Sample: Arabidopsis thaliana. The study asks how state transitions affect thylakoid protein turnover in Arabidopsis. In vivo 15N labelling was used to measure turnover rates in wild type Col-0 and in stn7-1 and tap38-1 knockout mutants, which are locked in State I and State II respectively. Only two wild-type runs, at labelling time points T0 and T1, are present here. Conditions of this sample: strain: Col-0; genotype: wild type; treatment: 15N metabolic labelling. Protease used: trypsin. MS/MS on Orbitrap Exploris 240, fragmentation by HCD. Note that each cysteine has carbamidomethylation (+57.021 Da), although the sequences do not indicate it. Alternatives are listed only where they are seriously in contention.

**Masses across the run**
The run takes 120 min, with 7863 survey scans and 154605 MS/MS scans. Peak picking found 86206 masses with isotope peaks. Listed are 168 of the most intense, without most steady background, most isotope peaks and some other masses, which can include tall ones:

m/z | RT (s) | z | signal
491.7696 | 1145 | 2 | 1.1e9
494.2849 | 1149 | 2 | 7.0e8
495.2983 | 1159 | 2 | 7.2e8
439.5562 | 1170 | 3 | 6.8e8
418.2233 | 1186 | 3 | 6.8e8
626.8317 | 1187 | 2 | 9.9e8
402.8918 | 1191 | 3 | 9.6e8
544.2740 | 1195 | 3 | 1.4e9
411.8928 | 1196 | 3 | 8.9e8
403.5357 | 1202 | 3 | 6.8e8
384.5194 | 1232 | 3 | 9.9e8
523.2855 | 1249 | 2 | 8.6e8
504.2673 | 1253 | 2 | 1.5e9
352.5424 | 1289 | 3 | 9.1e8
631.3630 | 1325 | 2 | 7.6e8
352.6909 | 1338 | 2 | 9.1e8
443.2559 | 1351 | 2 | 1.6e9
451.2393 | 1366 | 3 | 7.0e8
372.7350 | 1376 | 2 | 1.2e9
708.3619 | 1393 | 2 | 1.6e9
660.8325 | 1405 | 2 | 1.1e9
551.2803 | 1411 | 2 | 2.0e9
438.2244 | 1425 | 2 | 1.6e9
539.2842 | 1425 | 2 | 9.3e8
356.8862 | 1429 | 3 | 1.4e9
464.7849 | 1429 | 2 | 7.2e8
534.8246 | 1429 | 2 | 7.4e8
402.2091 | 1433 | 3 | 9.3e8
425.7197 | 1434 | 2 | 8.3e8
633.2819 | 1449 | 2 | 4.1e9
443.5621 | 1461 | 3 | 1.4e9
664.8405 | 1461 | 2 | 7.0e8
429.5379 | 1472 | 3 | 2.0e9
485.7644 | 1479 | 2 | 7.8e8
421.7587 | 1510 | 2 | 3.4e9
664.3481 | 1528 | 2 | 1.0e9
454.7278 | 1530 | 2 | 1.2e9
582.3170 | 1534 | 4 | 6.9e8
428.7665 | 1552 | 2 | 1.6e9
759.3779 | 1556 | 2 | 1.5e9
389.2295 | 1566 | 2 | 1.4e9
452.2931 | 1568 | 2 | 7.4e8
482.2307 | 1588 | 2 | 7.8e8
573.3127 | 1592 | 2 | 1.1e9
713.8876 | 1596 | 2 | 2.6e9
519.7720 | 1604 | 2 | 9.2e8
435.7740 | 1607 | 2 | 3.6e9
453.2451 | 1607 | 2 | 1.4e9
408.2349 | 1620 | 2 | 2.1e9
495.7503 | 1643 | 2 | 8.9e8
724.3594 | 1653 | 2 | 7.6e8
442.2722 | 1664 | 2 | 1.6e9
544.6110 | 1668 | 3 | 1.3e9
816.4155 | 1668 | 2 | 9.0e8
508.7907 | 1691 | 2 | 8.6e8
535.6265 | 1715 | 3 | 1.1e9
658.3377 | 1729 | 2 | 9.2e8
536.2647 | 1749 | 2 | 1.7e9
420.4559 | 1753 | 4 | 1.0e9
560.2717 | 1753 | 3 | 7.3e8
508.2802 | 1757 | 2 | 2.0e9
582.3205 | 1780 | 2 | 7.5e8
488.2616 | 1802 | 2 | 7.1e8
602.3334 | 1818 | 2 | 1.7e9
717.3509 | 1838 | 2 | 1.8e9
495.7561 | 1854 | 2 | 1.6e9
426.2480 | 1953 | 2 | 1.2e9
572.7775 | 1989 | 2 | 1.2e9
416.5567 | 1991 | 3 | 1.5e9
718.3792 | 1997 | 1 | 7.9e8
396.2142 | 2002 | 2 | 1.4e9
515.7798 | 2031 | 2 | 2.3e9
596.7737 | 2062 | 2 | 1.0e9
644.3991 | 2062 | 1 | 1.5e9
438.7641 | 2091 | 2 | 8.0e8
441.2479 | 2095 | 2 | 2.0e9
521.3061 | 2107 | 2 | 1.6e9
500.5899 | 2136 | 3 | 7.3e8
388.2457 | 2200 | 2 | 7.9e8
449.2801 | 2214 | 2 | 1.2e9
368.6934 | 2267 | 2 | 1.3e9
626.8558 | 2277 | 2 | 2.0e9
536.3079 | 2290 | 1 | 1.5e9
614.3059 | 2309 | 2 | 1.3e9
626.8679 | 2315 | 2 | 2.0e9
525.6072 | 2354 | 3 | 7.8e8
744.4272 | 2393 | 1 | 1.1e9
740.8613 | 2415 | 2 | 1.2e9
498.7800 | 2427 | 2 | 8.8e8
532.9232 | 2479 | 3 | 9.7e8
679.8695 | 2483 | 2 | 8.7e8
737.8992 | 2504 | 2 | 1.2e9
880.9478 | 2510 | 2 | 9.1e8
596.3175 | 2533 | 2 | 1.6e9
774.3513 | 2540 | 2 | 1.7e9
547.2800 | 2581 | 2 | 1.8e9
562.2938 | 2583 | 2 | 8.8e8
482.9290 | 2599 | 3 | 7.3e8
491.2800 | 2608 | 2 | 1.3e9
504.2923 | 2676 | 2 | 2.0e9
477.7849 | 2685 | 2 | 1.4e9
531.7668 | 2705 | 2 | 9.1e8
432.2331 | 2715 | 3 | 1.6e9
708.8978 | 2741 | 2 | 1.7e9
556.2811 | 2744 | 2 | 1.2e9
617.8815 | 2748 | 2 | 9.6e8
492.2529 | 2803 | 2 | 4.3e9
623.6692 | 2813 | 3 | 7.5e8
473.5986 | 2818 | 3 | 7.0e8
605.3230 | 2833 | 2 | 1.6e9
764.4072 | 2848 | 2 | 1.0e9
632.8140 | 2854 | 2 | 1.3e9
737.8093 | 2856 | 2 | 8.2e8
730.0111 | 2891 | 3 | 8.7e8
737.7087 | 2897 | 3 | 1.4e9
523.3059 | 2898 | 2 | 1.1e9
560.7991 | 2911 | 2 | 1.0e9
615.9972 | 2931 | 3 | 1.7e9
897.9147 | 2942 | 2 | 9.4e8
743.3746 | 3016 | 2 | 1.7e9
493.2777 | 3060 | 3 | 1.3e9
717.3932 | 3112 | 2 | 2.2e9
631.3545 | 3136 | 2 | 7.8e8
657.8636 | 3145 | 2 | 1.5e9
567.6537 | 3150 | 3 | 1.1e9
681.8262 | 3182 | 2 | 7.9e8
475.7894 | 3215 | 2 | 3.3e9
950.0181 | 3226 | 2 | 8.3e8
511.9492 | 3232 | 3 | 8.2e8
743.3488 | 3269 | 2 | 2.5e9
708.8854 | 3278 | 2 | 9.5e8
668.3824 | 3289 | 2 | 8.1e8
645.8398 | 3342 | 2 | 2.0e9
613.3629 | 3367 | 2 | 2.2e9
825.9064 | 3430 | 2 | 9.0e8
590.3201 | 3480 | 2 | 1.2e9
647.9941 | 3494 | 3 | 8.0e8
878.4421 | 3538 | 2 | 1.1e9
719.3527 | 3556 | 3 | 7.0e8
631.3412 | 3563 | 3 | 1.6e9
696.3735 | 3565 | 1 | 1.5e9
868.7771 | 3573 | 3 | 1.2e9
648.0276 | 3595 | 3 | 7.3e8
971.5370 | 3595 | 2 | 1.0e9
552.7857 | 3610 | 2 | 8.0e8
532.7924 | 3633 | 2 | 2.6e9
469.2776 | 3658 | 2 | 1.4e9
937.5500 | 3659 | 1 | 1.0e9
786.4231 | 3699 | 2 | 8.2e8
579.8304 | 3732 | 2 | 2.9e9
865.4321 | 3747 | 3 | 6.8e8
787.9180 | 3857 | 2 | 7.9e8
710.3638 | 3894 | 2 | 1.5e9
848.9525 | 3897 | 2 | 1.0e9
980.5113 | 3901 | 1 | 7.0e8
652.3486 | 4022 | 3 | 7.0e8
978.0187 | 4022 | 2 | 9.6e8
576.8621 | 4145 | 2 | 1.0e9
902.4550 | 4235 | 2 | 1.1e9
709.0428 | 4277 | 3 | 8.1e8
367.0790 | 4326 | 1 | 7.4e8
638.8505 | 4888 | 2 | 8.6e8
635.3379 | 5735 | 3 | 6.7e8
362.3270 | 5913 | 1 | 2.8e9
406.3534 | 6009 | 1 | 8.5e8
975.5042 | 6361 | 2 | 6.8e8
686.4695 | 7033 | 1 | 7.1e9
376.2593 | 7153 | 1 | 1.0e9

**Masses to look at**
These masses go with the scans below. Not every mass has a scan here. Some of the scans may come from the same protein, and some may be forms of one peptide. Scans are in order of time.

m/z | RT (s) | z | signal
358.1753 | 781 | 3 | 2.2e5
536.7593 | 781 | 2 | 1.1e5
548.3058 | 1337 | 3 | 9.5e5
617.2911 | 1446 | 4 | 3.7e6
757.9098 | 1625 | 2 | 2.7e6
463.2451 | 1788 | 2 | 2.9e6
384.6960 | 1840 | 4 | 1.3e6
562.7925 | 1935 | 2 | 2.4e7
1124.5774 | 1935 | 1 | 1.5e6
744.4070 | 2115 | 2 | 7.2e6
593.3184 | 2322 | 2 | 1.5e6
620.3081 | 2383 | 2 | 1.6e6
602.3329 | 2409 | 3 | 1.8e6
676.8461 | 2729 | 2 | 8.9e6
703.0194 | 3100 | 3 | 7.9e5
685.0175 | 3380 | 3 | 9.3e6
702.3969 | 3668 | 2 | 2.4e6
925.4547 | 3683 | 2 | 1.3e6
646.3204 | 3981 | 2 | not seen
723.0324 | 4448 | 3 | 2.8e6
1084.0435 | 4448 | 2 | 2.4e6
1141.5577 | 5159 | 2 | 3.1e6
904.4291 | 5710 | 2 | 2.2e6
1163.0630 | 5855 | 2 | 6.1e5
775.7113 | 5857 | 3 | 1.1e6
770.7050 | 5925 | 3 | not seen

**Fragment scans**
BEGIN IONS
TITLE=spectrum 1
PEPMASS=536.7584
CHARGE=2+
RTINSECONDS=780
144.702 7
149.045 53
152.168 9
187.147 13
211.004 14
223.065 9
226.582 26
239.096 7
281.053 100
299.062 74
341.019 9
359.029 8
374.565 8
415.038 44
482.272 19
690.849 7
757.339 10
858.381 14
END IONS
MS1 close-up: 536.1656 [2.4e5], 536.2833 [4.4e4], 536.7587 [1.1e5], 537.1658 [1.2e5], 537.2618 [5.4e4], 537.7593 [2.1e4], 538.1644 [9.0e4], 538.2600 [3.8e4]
Potential peptides:
* LTTCDPHTK | 85%
Matched peaks: 482.272 y4 | 757.339 y6 | 858.381 y7 | 187.147 a2

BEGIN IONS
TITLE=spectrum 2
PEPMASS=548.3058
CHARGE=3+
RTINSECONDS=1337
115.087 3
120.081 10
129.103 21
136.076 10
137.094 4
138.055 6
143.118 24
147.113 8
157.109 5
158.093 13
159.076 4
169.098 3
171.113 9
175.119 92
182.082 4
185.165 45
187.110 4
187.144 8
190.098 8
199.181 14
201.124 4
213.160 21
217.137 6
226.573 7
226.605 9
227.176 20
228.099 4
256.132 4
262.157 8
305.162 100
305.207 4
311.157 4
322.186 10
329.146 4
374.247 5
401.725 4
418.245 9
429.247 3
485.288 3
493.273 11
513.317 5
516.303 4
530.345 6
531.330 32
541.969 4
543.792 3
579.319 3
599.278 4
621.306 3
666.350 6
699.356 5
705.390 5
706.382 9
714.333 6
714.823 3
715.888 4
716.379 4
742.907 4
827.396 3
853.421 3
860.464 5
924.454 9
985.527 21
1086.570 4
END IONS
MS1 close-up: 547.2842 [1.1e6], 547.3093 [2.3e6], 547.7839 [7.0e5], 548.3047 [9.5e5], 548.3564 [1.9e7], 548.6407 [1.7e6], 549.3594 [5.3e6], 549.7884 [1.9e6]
Potential peptides:
* LVVSSATPQEVEQKK | 90%
Matched peaks: 147.113 y1 | 985.527 y8 | 493.273 y8++ | 1086.570 y9 | 543.792 y9++ | 579.319 y10++ | 666.350 y12++ | 715.888 y13++ | 213.160 b2 | 129.103 y1-H2O | 185.165 a2

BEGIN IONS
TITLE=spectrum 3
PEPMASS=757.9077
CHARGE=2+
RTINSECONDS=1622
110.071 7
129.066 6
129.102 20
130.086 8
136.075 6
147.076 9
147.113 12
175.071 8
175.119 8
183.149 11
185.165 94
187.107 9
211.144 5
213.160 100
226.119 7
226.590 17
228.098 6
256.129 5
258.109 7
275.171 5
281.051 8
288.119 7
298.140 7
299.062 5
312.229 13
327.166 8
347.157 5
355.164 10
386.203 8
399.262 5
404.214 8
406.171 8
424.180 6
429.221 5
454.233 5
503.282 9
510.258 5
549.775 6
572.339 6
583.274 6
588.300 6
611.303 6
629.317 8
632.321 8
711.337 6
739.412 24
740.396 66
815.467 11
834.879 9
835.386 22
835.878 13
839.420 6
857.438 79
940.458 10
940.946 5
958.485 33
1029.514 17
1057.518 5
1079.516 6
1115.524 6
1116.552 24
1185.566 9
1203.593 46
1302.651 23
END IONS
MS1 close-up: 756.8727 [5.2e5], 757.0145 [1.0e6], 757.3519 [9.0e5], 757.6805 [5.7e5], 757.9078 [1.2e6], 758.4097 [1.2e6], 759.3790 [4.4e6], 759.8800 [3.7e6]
Compared with scan 2, this peptide measures about 128.09 Da lighter. Recurring here: scan 2's b2 and y1. Shifted by that mass, divided by the ion's charge: scan 2's y8 to 857.438 (y7 here), y8++ to 429.221 (y7++ here), y9 to 958.485 (y8 here).
Potential peptides:
* LVVSSATPQEVEQK | 99%
Matched peaks: 147.113 y1 | 275.171 y2 | 404.214 y3 | 503.282 y4 | 632.321 y5 | 857.438 y7 | 429.221 y7++ | 958.485 y8 | 1029.514 y9 | 1116.552 y10 | 1203.593 y11 | 1302.651 y12 | 213.160 b2 | 312.229 b3 | 399.262 b4 | 129.102 y1-H2O | 130.086 y1-NH3 | 386.203 y3-H2O | 839.420 y7-H2O | 549.775 y10-H2O++ | 1185.566 y11-H2O | 185.165 a2 | 147.076 internal SS-CO | 175.071 internal SS | 187.107 internal VS | 226.119 internal PQ | 258.109 internal QE | 327.166 internal TPQ | 347.157 internal SSAT | 355.164 internal PQE | 454.233 internal PQEV | 583.274 internal PQEVE

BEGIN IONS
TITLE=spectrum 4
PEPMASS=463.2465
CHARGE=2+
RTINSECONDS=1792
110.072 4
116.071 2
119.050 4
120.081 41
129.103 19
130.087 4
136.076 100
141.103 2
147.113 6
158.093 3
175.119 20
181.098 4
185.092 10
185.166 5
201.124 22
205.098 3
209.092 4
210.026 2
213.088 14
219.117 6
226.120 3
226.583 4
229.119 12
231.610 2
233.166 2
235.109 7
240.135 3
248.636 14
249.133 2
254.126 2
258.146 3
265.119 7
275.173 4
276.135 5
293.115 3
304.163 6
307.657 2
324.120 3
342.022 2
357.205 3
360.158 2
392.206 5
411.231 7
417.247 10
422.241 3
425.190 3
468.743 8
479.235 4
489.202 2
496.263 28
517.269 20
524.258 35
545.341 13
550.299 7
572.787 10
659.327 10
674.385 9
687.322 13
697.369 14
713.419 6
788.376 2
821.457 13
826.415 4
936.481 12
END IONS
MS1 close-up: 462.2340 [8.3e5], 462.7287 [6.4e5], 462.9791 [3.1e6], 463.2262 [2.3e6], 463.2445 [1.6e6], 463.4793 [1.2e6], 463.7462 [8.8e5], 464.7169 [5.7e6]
Potential peptides:
* VEFGAFQK | 95%
Matched peaks: 147.113 y1 | 275.173 y2 | 422.241 y3 | 550.299 y5 | 697.369 y6 | 826.415 y7 | 229.119 b2 | 129.103 y1-H2O | 130.087 y1-NH3 | 258.146 y2-NH3 | 201.124 a2 | 120.081 imm(F)

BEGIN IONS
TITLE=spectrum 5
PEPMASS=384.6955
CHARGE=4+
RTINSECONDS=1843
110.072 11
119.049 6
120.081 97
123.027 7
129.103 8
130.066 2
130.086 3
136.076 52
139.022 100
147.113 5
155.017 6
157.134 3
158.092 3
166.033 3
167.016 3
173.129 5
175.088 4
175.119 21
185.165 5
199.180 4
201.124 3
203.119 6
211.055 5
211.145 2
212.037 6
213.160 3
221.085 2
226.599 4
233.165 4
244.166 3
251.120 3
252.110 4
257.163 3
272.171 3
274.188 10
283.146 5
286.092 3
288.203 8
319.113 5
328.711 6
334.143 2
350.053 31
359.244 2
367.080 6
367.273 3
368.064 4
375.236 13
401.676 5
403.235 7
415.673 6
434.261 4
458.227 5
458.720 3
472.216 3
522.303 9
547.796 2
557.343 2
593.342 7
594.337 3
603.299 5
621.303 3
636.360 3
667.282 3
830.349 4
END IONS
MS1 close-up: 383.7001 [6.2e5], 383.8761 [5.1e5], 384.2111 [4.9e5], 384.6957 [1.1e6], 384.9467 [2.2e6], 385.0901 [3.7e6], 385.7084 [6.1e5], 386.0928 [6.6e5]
Potential peptides: no peptide assigned

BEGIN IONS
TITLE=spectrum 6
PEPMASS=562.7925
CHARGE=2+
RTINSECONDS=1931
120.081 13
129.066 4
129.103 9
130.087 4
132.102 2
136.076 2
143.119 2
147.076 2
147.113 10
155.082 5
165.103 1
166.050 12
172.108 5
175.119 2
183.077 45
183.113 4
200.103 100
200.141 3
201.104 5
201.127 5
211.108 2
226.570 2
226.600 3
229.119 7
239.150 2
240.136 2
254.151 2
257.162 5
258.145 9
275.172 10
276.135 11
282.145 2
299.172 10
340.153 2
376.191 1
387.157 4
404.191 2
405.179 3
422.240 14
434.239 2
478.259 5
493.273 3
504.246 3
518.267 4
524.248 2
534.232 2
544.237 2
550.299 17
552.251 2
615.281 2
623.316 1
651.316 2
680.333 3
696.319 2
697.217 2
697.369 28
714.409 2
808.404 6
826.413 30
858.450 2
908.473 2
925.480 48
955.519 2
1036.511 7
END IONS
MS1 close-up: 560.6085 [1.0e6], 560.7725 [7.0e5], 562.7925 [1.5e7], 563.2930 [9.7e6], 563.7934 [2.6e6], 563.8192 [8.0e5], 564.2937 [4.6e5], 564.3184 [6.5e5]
Relative to scan 4, this peptide measures about 199.09 Da heavier. The peaks in common include that scan's y1, y2, y3, y5, y6 and y7.
Potential peptides:
* AQVEFGAFQK | 99%
Matched peaks: 147.113 y1 | 275.172 y2 | 422.240 y3 | 493.273 y4 | 550.299 y5 | 697.369 y6 | 826.413 y7 | 925.480 y8 | 200.103 b2 | 299.172 b3 | 129.103 y1-H2O | 130.087 y1-NH3 | 257.162 y2-H2O | 258.145 y2-NH3 | 808.404 y7-H2O | 1036.511 y9-NH3 | 518.267 y9-H2O++ | 183.077 b2-NH3 | 282.145 b3-NH3 | 615.281 b6-NH3 | 172.108 a2 | 129.066 internal GA | 211.108 internal VE-H2O | 229.119 internal VE | 276.135 internal FQ | 404.191 internal GAFQ | 405.179 internal EFGA | 504.246 internal QVEF | 120.081 imm(F)

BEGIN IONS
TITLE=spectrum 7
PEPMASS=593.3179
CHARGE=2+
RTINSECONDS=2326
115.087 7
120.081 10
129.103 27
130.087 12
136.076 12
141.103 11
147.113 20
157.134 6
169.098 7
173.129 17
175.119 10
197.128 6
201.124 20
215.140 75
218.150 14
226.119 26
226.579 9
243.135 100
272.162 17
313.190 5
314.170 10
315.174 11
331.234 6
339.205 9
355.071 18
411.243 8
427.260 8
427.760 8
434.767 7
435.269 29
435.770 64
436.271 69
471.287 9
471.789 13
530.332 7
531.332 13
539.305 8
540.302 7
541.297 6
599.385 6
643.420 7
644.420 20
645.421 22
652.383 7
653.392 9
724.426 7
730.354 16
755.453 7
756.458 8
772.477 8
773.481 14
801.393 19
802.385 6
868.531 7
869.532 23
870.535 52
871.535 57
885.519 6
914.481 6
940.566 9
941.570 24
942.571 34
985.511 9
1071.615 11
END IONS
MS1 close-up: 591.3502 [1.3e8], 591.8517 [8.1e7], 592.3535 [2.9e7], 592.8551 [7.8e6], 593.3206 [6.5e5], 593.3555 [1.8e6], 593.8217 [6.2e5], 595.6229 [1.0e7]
Potential peptides:
* SLALAYASYAR | 90%
Matched peaks: 175.119 y1 | 730.354 y6 | 801.393 y7 | 914.481 y8 | 985.511 y9 | 201.124 b2 | 272.162 b3 | 173.129 a2 | 136.076 imm(Y)

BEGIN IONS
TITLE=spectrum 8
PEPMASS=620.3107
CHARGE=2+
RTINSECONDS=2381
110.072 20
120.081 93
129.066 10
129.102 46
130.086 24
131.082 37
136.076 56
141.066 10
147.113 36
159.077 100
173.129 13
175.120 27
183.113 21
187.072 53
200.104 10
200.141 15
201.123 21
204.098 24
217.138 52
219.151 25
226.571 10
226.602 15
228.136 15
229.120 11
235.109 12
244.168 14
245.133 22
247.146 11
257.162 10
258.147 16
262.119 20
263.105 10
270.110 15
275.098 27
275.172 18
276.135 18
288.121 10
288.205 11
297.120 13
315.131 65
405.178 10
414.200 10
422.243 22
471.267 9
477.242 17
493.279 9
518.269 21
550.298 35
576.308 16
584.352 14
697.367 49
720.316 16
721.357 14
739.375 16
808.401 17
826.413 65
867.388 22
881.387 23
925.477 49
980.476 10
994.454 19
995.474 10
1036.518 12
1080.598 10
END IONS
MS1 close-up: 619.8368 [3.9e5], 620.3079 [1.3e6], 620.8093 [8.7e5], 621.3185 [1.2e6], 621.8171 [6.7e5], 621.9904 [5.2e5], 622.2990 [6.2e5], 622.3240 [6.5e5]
Compared with scan 6, the neutral mass is about 115.04 Da heavier. Shared peaks include scan 6's y1, y2, y3, y4, y5, y6, y7 and y8. Moved by the same mass: scan 6's b2 to 315.131 (b3 here), b3 to 414.200 (b4 here).
Potential peptides:
* DAQVEFGAFQK | 99%
Matched peaks: 147.113 y1 | 275.172 y2 | 422.243 y3 | 493.279 y4 | 550.298 y5 | 697.367 y6 | 826.413 y7 | 925.477 y8 | 187.072 b2 | 315.131 b3 | 414.200 b4 | 129.102 y1-H2O | 130.086 y1-NH3 | 257.162 y2-H2O | 258.147 y2-NH3 | 808.401 y7-H2O | 1036.518 y9-NH3 | 518.269 y9-H2O++ | 297.120 b3-H2O | 159.077 a2 | 129.066 internal GA | 200.104 internal AQ | 200.141 internal QV-CO | 201.123 internal VE-CO | 228.136 internal QV | 229.120 internal VE | 276.135 internal FQ | 405.178 internal EFGA | 120.081 imm(F)

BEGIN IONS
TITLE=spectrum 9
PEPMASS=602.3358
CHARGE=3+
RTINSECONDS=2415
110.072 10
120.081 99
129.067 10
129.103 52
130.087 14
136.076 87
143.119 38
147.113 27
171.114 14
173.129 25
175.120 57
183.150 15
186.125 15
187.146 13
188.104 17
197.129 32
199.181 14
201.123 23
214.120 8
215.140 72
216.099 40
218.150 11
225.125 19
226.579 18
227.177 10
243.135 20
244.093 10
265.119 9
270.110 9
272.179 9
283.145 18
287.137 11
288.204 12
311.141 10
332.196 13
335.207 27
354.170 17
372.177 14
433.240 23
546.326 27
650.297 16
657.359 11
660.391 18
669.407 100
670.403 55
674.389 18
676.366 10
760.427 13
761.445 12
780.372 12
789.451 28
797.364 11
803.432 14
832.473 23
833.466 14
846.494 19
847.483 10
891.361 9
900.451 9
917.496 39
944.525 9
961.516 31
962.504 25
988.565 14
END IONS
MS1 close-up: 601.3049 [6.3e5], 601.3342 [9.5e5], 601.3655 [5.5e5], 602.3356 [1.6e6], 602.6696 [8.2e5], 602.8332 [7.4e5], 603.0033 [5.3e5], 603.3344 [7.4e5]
Potential peptides:
* LKDTIFAVNEQLTNAK | 99%
Matched peaks: 147.113 y1 | 218.150 y2 | 332.196 y3 | 433.240 y4 | 546.326 y5 | 674.389 y6 | 803.432 y7 | 789.451 b7 | 129.103 y1-H2O | 130.087 y1-NH3 | 201.123 y2-NH3 | 657.359 y6-NH3 | 900.451 y8-NH3 | 287.137 internal TNA | 120.081 imm(F)

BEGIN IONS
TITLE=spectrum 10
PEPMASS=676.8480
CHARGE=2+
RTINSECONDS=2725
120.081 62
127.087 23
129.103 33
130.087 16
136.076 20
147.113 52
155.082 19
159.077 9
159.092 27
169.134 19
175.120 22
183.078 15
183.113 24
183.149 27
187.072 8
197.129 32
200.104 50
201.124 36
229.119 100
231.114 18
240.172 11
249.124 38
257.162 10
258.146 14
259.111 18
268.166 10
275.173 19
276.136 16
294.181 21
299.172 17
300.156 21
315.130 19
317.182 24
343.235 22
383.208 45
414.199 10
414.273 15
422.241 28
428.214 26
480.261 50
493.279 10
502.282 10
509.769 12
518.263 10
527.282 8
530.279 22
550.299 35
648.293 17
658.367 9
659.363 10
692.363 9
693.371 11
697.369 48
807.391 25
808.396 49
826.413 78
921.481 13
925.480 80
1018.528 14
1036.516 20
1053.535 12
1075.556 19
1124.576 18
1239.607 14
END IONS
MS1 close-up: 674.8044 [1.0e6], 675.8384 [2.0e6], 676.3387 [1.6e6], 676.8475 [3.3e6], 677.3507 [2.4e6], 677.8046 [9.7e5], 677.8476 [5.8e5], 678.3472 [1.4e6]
Against scan 8, the neutral mass is about 113.07 Da heavier. Recurring here: scan 8's y1, y2, y3, y4, y5, y6, y7 and y8. Moved by the same mass: scan 8's b3 to 428.214 (b4 here), b4 to 527.282 (b5 here).
Potential peptides:
* LDAQVEFGAFQK | 99%
Matched peaks: 147.113 y1 | 275.173 y2 | 422.241 y3 | 493.279 y4 | 550.299 y5 | 697.369 y6 | 826.413 y7 | 925.480 y8 | 1053.535 y9 | 1124.576 y10 | 1239.607 y11 | 229.119 b2 | 300.156 b3 | 428.214 b4 | 527.282 b5 | 129.103 y1-H2O | 130.087 y1-NH3 | 257.162 y2-H2O | 258.146 y2-NH3 | 808.396 y7-H2O | 1036.516 y9-NH3 | 518.263 y9-H2O++ | 201.124 a2 | 159.077 internal DA-CO | 187.072 internal DA | 200.104 internal AQ | 276.136 internal FQ | 299.172 internal AQV | 315.130 internal DAQ | 414.199 internal DAQV | 120.081 imm(F)

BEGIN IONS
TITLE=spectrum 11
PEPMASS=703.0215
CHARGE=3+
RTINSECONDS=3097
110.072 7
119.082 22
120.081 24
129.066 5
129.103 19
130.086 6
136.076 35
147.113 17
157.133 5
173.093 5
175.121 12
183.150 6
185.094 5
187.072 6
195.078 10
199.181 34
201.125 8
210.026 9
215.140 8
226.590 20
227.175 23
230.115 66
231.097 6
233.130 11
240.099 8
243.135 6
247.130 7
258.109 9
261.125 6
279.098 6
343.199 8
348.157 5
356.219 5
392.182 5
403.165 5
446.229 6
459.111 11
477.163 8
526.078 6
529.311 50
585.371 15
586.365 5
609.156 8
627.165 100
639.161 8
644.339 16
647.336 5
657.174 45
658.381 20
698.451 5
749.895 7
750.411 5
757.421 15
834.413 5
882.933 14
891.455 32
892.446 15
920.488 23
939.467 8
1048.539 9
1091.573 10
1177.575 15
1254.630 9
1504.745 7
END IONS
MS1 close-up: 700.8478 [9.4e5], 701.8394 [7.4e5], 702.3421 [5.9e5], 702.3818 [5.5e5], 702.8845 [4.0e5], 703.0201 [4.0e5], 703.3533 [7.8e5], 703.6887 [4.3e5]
Potential peptides:
* TQLPYSYYSLPFCRPSK | 99%
Matched peaks: 147.113 y1 | 647.336 y5 | 891.455 y7 | 446.229 y7++ | 1091.573 y9 | 1254.630 y10 | 1504.745 y12 | 834.413 y13++ | 882.933 y14++ | 939.467 y15++ | 230.115 b2 | 343.199 b3 | 129.103 y1-H2O | 130.086 y1-NH3 | 348.157 internal PYS | 120.081 imm(F) | 136.076 imm(Y)
Likely interfering peptide: LLEQYLDPSAVR [z=2] - 175.121 y1 | 227.175 b2 | 356.219 b3 | 529.311 y5 | 644.339 y6 | 757.421 y7 | 920.488 y8

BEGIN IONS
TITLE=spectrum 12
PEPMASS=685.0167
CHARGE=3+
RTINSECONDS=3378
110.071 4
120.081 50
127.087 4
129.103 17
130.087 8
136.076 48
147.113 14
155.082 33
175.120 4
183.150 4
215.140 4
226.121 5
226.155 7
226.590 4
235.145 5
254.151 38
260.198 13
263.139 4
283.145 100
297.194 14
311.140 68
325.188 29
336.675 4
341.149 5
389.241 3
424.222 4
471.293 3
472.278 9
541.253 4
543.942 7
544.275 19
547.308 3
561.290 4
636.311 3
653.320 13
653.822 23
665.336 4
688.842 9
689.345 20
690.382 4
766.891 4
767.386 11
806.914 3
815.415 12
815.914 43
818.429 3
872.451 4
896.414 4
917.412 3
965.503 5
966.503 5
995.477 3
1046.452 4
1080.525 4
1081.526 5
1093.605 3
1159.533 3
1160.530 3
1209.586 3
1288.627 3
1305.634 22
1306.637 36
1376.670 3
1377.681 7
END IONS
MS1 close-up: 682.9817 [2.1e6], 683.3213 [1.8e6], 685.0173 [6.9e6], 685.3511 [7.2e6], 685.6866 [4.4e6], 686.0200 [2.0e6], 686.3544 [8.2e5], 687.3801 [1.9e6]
Potential peptides:
* FYLPGVAPQDFEKGDELK | 99%
Matched peaks: 147.113 y1 | 260.198 y2 | 389.241 y3 | 561.290 y5 | 818.429 y7 | 965.503 y8 | 1080.525 y9 | 1305.634 y11 | 653.320 y11++ | 1376.670 y12 | 688.842 y12++ | 766.891 y14++ | 815.415 y15++ | 543.942 y15+++ | 311.140 b2 | 424.222 b3 | 129.103 y1-H2O | 130.087 y1-NH3 | 283.145 a2 | 127.087 internal PG-CO | 155.082 internal PG | 226.121 internal PQ | 254.151 internal PGV | 325.188 internal PGVA | 341.149 internal PQD | 120.081 imm(F) | 136.076 imm(Y) | 966.503 y8 iso1 | 1081.526 y9 iso1

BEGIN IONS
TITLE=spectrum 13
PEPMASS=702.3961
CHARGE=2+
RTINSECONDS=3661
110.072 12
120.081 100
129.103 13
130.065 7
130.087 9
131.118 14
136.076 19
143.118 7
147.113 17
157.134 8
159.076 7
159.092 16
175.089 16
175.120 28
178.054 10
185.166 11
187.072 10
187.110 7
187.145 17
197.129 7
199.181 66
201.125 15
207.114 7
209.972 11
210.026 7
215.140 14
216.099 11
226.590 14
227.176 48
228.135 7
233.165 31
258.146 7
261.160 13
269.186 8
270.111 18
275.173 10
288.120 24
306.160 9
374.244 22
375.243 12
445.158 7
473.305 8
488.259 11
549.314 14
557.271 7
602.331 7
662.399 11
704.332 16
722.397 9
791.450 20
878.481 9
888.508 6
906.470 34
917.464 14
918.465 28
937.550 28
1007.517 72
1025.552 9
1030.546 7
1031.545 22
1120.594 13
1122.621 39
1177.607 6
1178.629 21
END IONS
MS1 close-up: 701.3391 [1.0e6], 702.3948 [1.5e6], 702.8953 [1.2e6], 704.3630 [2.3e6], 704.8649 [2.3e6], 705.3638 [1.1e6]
Potential peptides:
* ILFLDDDVVVQK | 99%
Matched peaks: 147.113 y1 | 275.173 y2 | 473.305 y4 | 917.464 y8 | 1177.607 y10 | 227.176 b2 | 374.244 b3 | 1030.546 b9 | 129.103 y1-H2O | 130.087 y1-NH3 | 258.146 y2-NH3 | 199.181 a2 | 445.158 internal DDDV | 120.081 imm(F)

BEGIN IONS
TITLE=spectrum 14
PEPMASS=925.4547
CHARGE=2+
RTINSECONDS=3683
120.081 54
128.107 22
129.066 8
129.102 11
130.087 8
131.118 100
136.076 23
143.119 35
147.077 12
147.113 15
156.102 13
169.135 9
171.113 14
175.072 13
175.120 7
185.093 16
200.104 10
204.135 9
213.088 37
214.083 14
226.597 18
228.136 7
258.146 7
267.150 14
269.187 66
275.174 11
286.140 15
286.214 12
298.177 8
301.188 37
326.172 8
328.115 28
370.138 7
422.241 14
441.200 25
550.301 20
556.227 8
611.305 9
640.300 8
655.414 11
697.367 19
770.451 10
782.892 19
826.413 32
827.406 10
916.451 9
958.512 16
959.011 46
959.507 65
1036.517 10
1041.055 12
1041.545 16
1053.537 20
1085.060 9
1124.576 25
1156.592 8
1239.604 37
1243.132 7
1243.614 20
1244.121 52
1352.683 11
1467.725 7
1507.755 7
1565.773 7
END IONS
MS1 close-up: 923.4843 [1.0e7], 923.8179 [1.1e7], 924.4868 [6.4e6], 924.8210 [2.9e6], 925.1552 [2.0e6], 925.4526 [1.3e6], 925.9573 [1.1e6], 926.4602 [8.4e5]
Relative to scan 10, the neutral mass is about 497.21 Da heavier. The peaks in common include scan 10's y2, y3, y5, y6, y7, y9, y10 and y11.
Potential peptides:
* GIDPDLDAQVEFGAFQK | 99%
Matched peaks: 147.113 y1 | 275.174 y2 | 422.241 y3 | 550.301 y5 | 697.367 y6 | 826.413 y7 | 1053.537 y9 | 1124.576 y10 | 1239.604 y11 | 1352.683 y12 | 1467.725 y13 | 782.892 y14++ | 171.113 b2 | 286.140 b3 | 611.305 b6 | 129.102 y1-H2O | 130.087 y1-NH3 | 1036.517 y9-NH3 | 143.119 a2 | 258.146 a3 | 916.451 prec-H2O++ | 326.172 internal IDP | 328.115 internal DPD | 441.200 internal IDPD | 640.300 internal PDLDAQ | 120.081 imm(F)

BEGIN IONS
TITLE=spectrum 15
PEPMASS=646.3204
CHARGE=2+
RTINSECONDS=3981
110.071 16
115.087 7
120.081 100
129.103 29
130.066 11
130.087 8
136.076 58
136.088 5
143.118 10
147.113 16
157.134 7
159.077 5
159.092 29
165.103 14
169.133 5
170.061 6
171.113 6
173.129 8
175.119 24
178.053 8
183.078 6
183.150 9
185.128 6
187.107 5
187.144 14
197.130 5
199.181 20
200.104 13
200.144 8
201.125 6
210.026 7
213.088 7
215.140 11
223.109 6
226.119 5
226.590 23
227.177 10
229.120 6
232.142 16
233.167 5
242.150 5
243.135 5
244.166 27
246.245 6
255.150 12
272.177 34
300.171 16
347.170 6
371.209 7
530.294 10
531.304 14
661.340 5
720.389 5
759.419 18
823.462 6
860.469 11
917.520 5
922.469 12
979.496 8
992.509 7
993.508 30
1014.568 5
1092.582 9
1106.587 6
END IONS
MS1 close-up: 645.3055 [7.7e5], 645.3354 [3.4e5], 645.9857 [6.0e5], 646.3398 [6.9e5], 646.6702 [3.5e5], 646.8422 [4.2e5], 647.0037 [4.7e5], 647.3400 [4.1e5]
Potential peptides: unidentified

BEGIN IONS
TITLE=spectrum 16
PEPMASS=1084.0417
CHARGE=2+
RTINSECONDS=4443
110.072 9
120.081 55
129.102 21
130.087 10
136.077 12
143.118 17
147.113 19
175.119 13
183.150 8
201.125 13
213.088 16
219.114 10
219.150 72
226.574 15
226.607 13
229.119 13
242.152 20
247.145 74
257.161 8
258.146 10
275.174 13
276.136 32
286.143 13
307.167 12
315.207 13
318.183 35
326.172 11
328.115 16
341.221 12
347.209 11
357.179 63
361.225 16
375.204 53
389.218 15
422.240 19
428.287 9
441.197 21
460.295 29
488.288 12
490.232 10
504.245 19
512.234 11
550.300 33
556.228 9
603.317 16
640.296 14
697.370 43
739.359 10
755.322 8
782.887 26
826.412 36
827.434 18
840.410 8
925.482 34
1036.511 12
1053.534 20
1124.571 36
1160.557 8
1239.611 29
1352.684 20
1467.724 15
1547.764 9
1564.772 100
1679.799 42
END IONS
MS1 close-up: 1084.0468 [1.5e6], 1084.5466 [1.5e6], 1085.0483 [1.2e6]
Relative to scan 14, this peptide measures about 317.17 Da heavier. Shared peaks include scan 14's y6, y7, y9, y10, y11, y12, y13 and y14++. Shifted by that mass: scan 14's b2 to 488.288 (b5 here), b3 to 603.317 (b6 here).
Potential peptides:
* VFAGIDPDLDAQVEFGAFQK | 99%
Matched peaks: 147.113 y1 | 275.174 y2 | 422.240 y3 | 550.300 y5 | 697.370 y6 | 826.412 y7 | 925.482 y8 | 1053.534 y9 | 1124.571 y10 | 1239.611 y11 | 1352.684 y12 | 1467.724 y13 | 1564.772 y14 | 782.887 y14++ | 1679.799 y15 | 840.410 y15++ | 247.145 b2 | 318.183 b3 | 375.204 b4 | 488.288 b5 | 603.317 b6 | 129.102 y1-H2O | 130.087 y1-NH3 | 257.161 y2-H2O | 258.146 y2-NH3 | 1036.511 y9-NH3 | 219.150 a2 | 347.209 a4 | 460.295 a5 | 201.125 internal ID-CO | 213.088 internal DP | 219.114 internal FA | 229.119 internal ID | 242.152 internal AGI | 276.136 internal FQ | 286.143 internal GID | 326.172 internal IDP | 328.115 internal DPD | 357.179 internal QVE | 389.218 internal FAGI | 441.197 internal IDPD | 504.245 internal QVEF | 512.234 internal PDLDA | 640.296 internal PDLDAQ | 120.081 imm(F)

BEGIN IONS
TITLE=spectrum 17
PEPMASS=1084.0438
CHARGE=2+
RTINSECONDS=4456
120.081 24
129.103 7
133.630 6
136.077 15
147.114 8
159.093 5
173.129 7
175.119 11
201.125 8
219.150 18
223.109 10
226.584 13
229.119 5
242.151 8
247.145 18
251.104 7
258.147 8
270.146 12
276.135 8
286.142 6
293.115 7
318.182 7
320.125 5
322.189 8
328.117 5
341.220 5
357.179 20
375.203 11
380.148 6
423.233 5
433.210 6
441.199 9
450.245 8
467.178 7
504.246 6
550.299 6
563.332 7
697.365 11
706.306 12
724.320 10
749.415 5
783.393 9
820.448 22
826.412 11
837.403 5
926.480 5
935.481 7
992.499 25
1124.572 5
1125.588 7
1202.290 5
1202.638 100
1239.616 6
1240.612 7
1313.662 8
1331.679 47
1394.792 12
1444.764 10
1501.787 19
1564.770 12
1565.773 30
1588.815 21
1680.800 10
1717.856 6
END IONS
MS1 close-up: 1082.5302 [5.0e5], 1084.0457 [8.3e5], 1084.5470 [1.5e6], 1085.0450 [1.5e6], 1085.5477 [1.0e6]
The same precursor as scan 16 and at about the same time. Shared peaks include scan 16's b4, y1, y5, y6, y7, y10, y11 and y14.
Potential peptides:
* VFAGIDPDLDAQVEFGAFQK | 99%
Matched peaks: 147.114 y1 | 550.299 y5 | 697.365 y6 | 826.412 y7 | 1124.572 y10 | 1239.616 y11 | 1564.770 y14 | 247.145 b2 | 318.182 b3 | 375.203 b4 | 129.103 y1-H2O | 258.147 y2-NH3 | 219.150 a2 | 120.081 imm(F) | 1240.612 y11 iso1

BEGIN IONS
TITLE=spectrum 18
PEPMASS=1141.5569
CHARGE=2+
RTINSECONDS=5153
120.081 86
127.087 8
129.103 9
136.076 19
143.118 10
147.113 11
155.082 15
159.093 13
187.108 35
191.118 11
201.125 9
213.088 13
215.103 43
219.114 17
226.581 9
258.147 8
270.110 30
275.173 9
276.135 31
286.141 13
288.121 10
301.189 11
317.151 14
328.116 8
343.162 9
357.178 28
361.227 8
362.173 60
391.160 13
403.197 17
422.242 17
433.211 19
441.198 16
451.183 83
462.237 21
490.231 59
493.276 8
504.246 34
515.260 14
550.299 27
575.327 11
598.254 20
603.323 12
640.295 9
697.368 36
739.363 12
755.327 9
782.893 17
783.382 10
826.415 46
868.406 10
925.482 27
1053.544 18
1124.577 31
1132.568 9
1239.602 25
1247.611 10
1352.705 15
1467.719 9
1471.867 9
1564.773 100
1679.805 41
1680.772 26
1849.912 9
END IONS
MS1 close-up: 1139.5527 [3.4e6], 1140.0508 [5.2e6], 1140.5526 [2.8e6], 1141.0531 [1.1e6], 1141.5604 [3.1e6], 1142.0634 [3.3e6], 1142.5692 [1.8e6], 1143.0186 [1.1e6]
Relative to scan 17, the neutral mass is about 115.03 Da heavier. Recurring here: that scan's y1, y5, y6, y7, y10, y11 and y14. Shifted by that mass: scan 17's b2 to 362.173 (b3 here), b3 to 433.211 (b4 here), b4 to 490.231 (b5 here).
Potential peptides:
* DVFAGIDPDLDAQVEFGAFQK | 99%
Matched peaks: 147.113 y1 | 275.173 y2 | 422.242 y3 | 493.276 y4 | 550.299 y5 | 697.368 y6 | 826.415 y7 | 925.482 y8 | 1053.544 y9 | 1124.577 y10 | 1239.602 y11 | 1352.705 y12 | 1467.719 y13 | 1564.773 y14 | 782.893 y14++ | 1679.805 y15 | 1849.912 y17 | 215.103 b2 | 362.173 b3 | 433.211 b4 | 490.231 b5 | 603.323 b6 | 129.103 y1-H2O | 258.147 y2-NH3 | 187.108 a2 | 462.237 a5 | 1132.568 prec-H2O++ | 191.118 internal FA-CO | 213.088 internal DP | 219.114 internal FA | 276.135 internal FQ | 286.141 internal GID | 328.116 internal DPD | 357.178 internal QVE | 441.198 internal IDPD | 504.246 internal QVEF | 640.295 internal PDLDAQ | 120.081 imm(F)

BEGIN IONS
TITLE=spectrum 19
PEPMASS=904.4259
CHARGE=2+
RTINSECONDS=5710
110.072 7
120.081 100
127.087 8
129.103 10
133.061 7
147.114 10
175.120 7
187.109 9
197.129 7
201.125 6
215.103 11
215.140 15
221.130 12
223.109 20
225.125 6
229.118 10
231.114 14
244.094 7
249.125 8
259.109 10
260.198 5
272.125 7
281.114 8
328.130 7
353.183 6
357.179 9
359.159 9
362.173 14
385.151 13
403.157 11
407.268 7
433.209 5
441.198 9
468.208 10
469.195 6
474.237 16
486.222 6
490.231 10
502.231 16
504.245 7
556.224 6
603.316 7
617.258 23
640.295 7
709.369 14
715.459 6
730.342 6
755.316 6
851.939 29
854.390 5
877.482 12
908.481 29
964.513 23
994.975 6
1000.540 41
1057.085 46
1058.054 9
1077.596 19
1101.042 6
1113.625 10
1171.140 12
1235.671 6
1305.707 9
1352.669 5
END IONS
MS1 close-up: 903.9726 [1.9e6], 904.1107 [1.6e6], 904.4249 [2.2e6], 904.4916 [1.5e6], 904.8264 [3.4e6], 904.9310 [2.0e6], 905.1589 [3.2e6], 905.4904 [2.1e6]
Compared with scan 18, the neutral mass is about 474.26 Da lighter. Shared peaks include that scan's b2, b3, b4, b5 and b6. Shifted by that mass: that scan's y6 to 223.109 (y2 here).
Potential peptides:
* DVFAGIDPDLDAQVEFG | 85%
Matched peaks: 223.109 y2 | 215.103 b2 | 362.173 b3 | 433.209 b4 | 490.231 b5 | 603.316 b6 | 187.109 a2 | 357.179 internal QVE | 441.198 internal IDPD | 504.245 internal QVEF | 640.295 internal PDLDAQ | 120.081 imm(F)

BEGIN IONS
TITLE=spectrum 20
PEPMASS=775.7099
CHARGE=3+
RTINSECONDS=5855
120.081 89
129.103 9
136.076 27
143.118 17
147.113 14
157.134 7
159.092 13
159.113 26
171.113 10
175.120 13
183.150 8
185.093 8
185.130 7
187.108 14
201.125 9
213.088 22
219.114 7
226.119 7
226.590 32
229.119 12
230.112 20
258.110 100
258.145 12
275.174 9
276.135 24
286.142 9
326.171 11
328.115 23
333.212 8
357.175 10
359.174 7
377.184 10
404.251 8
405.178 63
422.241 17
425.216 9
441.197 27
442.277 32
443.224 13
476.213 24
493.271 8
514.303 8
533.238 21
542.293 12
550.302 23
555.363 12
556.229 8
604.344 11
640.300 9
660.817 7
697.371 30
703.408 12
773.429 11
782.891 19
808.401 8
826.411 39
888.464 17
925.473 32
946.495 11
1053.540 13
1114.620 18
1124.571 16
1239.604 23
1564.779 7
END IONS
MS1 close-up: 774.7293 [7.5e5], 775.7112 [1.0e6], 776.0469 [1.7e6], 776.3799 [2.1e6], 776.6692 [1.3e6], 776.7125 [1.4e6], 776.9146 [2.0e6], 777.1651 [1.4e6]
Against scan 18, this peptide measures about 43.01 Da heavier. Recurring here: that scan's y6, y7, y8, y9, y10, y11, y14 and y14++. Moved by the same mass: scan 18's b2 to 258.110, b3 to 405.178, b4 to 476.213, b5 to 533.238.
Potential peptides:
* (+43.01)-DVFAGIDPDLDAQVEFGAFQK | 90%
Matched peaks: 147.113 y1 | 275.174 y2 | 422.241 y3 | 493.271 y4 | 550.302 y5 | 697.371 y6 | 826.411 y7 | 925.473 y8 | 1053.540 y9 | 1124.571 y10 | 1239.604 y11 | 1564.779 y14 | 782.891 y14++ | 258.110 b2 | 405.178 b3 | 476.213 b4 | 533.238 b5 | 129.103 y1-H2O | 258.145 y2-NH3 | 808.401 y7-H2O | 230.112 a2 | 377.184 a3 | 143.118 internal GI-CO | 171.113 internal GI | 185.093 internal DP-CO | 201.125 internal ID-CO | 213.088 internal DP | 219.114 internal FA | 229.119 internal ID | 276.135 internal FQ | 286.142 internal GID | 326.171 internal IDP | 328.115 internal DPD | 441.197 internal IDPD | 640.300 internal PDLDAQ | 120.081 imm(F)

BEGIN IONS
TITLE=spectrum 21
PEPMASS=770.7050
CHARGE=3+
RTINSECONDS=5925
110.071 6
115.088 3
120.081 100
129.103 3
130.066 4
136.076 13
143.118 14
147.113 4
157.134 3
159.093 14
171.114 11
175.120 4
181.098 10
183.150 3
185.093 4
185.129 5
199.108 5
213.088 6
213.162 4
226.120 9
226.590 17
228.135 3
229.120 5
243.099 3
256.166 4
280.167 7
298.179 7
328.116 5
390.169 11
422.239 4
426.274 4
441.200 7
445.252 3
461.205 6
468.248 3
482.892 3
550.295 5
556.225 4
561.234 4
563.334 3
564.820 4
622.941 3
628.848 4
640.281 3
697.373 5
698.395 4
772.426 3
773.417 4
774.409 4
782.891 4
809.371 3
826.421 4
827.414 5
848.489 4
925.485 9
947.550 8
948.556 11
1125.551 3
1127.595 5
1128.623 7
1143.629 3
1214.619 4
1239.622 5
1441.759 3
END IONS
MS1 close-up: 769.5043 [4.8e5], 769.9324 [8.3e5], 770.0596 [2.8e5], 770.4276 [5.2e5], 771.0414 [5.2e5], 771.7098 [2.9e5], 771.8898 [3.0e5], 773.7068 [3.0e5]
Against scan 18, the neutral mass is about 27.99 Da heavier. Recurring here: scan 18's y1, y3, y5, y6, y7, y8, y11 and y14++. Shifted by that mass: scan 18's b2 to 243.099, b3 to 390.169, b4 to 461.205.
Potential peptides:
* (+27.99)-DVFAGIDPDLDAQVEFGAFQK | 85%
Matched peaks: 147.113 y1 | 422.239 y3 | 550.295 y5 | 697.373 y6 | 826.421 y7 | 925.485 y8 | 1239.622 y11 | 782.891 y14++ | 243.099 b2 | 390.169 b3 | 461.205 b4 | 129.103 y1-H2O | 328.116 internal DPD | 441.200 internal IDPD | 120.081 imm(F)

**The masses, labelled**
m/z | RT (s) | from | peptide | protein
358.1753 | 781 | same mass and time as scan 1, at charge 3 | LTTCDPHTK | TMN8 (or a close relative)
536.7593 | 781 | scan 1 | LTTCDPHTK | TMN8 (or a close relative)
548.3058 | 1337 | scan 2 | LVVSSATPQEVEQKK | TMN8
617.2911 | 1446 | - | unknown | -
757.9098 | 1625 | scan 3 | LVVSSATPQEVEQK | TMN8
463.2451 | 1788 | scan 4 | VEFGAFQK | psbB
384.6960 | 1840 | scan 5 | unknown | -
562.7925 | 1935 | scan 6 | AQVEFGAFQK | psbB
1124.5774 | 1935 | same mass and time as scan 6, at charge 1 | AQVEFGAFQK | psbB
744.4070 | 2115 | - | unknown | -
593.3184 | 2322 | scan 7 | SLALAYASYAR | GAUT8
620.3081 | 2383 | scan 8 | DAQVEFGAFQK | psbB
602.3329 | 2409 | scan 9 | LKDTIFAVNEQLTNAK | GAUT8
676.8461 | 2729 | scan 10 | LDAQVEFGAFQK | psbB
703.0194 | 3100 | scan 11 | TQLPYSYYSLPFCRPSK | TMN8
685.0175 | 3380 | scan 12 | FYLPGVAPQDFEKGDELK | TMN8 (or a close relative)
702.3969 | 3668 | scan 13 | ILFLDDDVVVQK | GAUT8 (or a close relative)
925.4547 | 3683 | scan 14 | GIDPDLDAQVEFGAFQK | psbB
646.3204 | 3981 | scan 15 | unknown | -
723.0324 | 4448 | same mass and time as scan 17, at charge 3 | VFAGIDPDLDAQVEFGAFQK | psbB
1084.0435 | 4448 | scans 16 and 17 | VFAGIDPDLDAQVEFGAFQK | psbB
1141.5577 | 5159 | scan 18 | DVFAGIDPDLDAQVEFGAFQK | psbB
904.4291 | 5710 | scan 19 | DVFAGIDPDLDAQVEFG | psbB
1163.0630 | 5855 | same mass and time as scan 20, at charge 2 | (+43.01)-DVFAGIDPDLDAQVEFGAFQK | psbB
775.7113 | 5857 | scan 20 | (+43.01)-DVFAGIDPDLDAQVEFGAFQK | psbB
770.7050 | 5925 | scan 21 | (+27.99)-DVFAGIDPDLDAQVEFGAFQK | psbB

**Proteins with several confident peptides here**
- Scans 1, 2, 3, 11 and 12: 5 peptides of Transmembrane 9 superfamily member 8 (TMN8, F4KIB2). These scans cover residues 34-51, 62-78, 228-236 and 238-252 of its 648 residues. 2 of the peptides could also come from a close relative.
- Scans 4, 6, 8, 10, 14, 16, 17, 18, 19, 20 and 21: 8 peptides of Photosystem II CP47 reaction center protein (psbB, P56777). These scans cover residues 477-497 of its 508 residues.
- Scans 7, 9 and 13: 3 peptides of Galacturonosyltransferase 8 (GAUT8, Q9LSG3). These scans cover residues 92-102, 181-196 and 380-391 of its 559 residues. 1 of the peptides could also come from a close relative.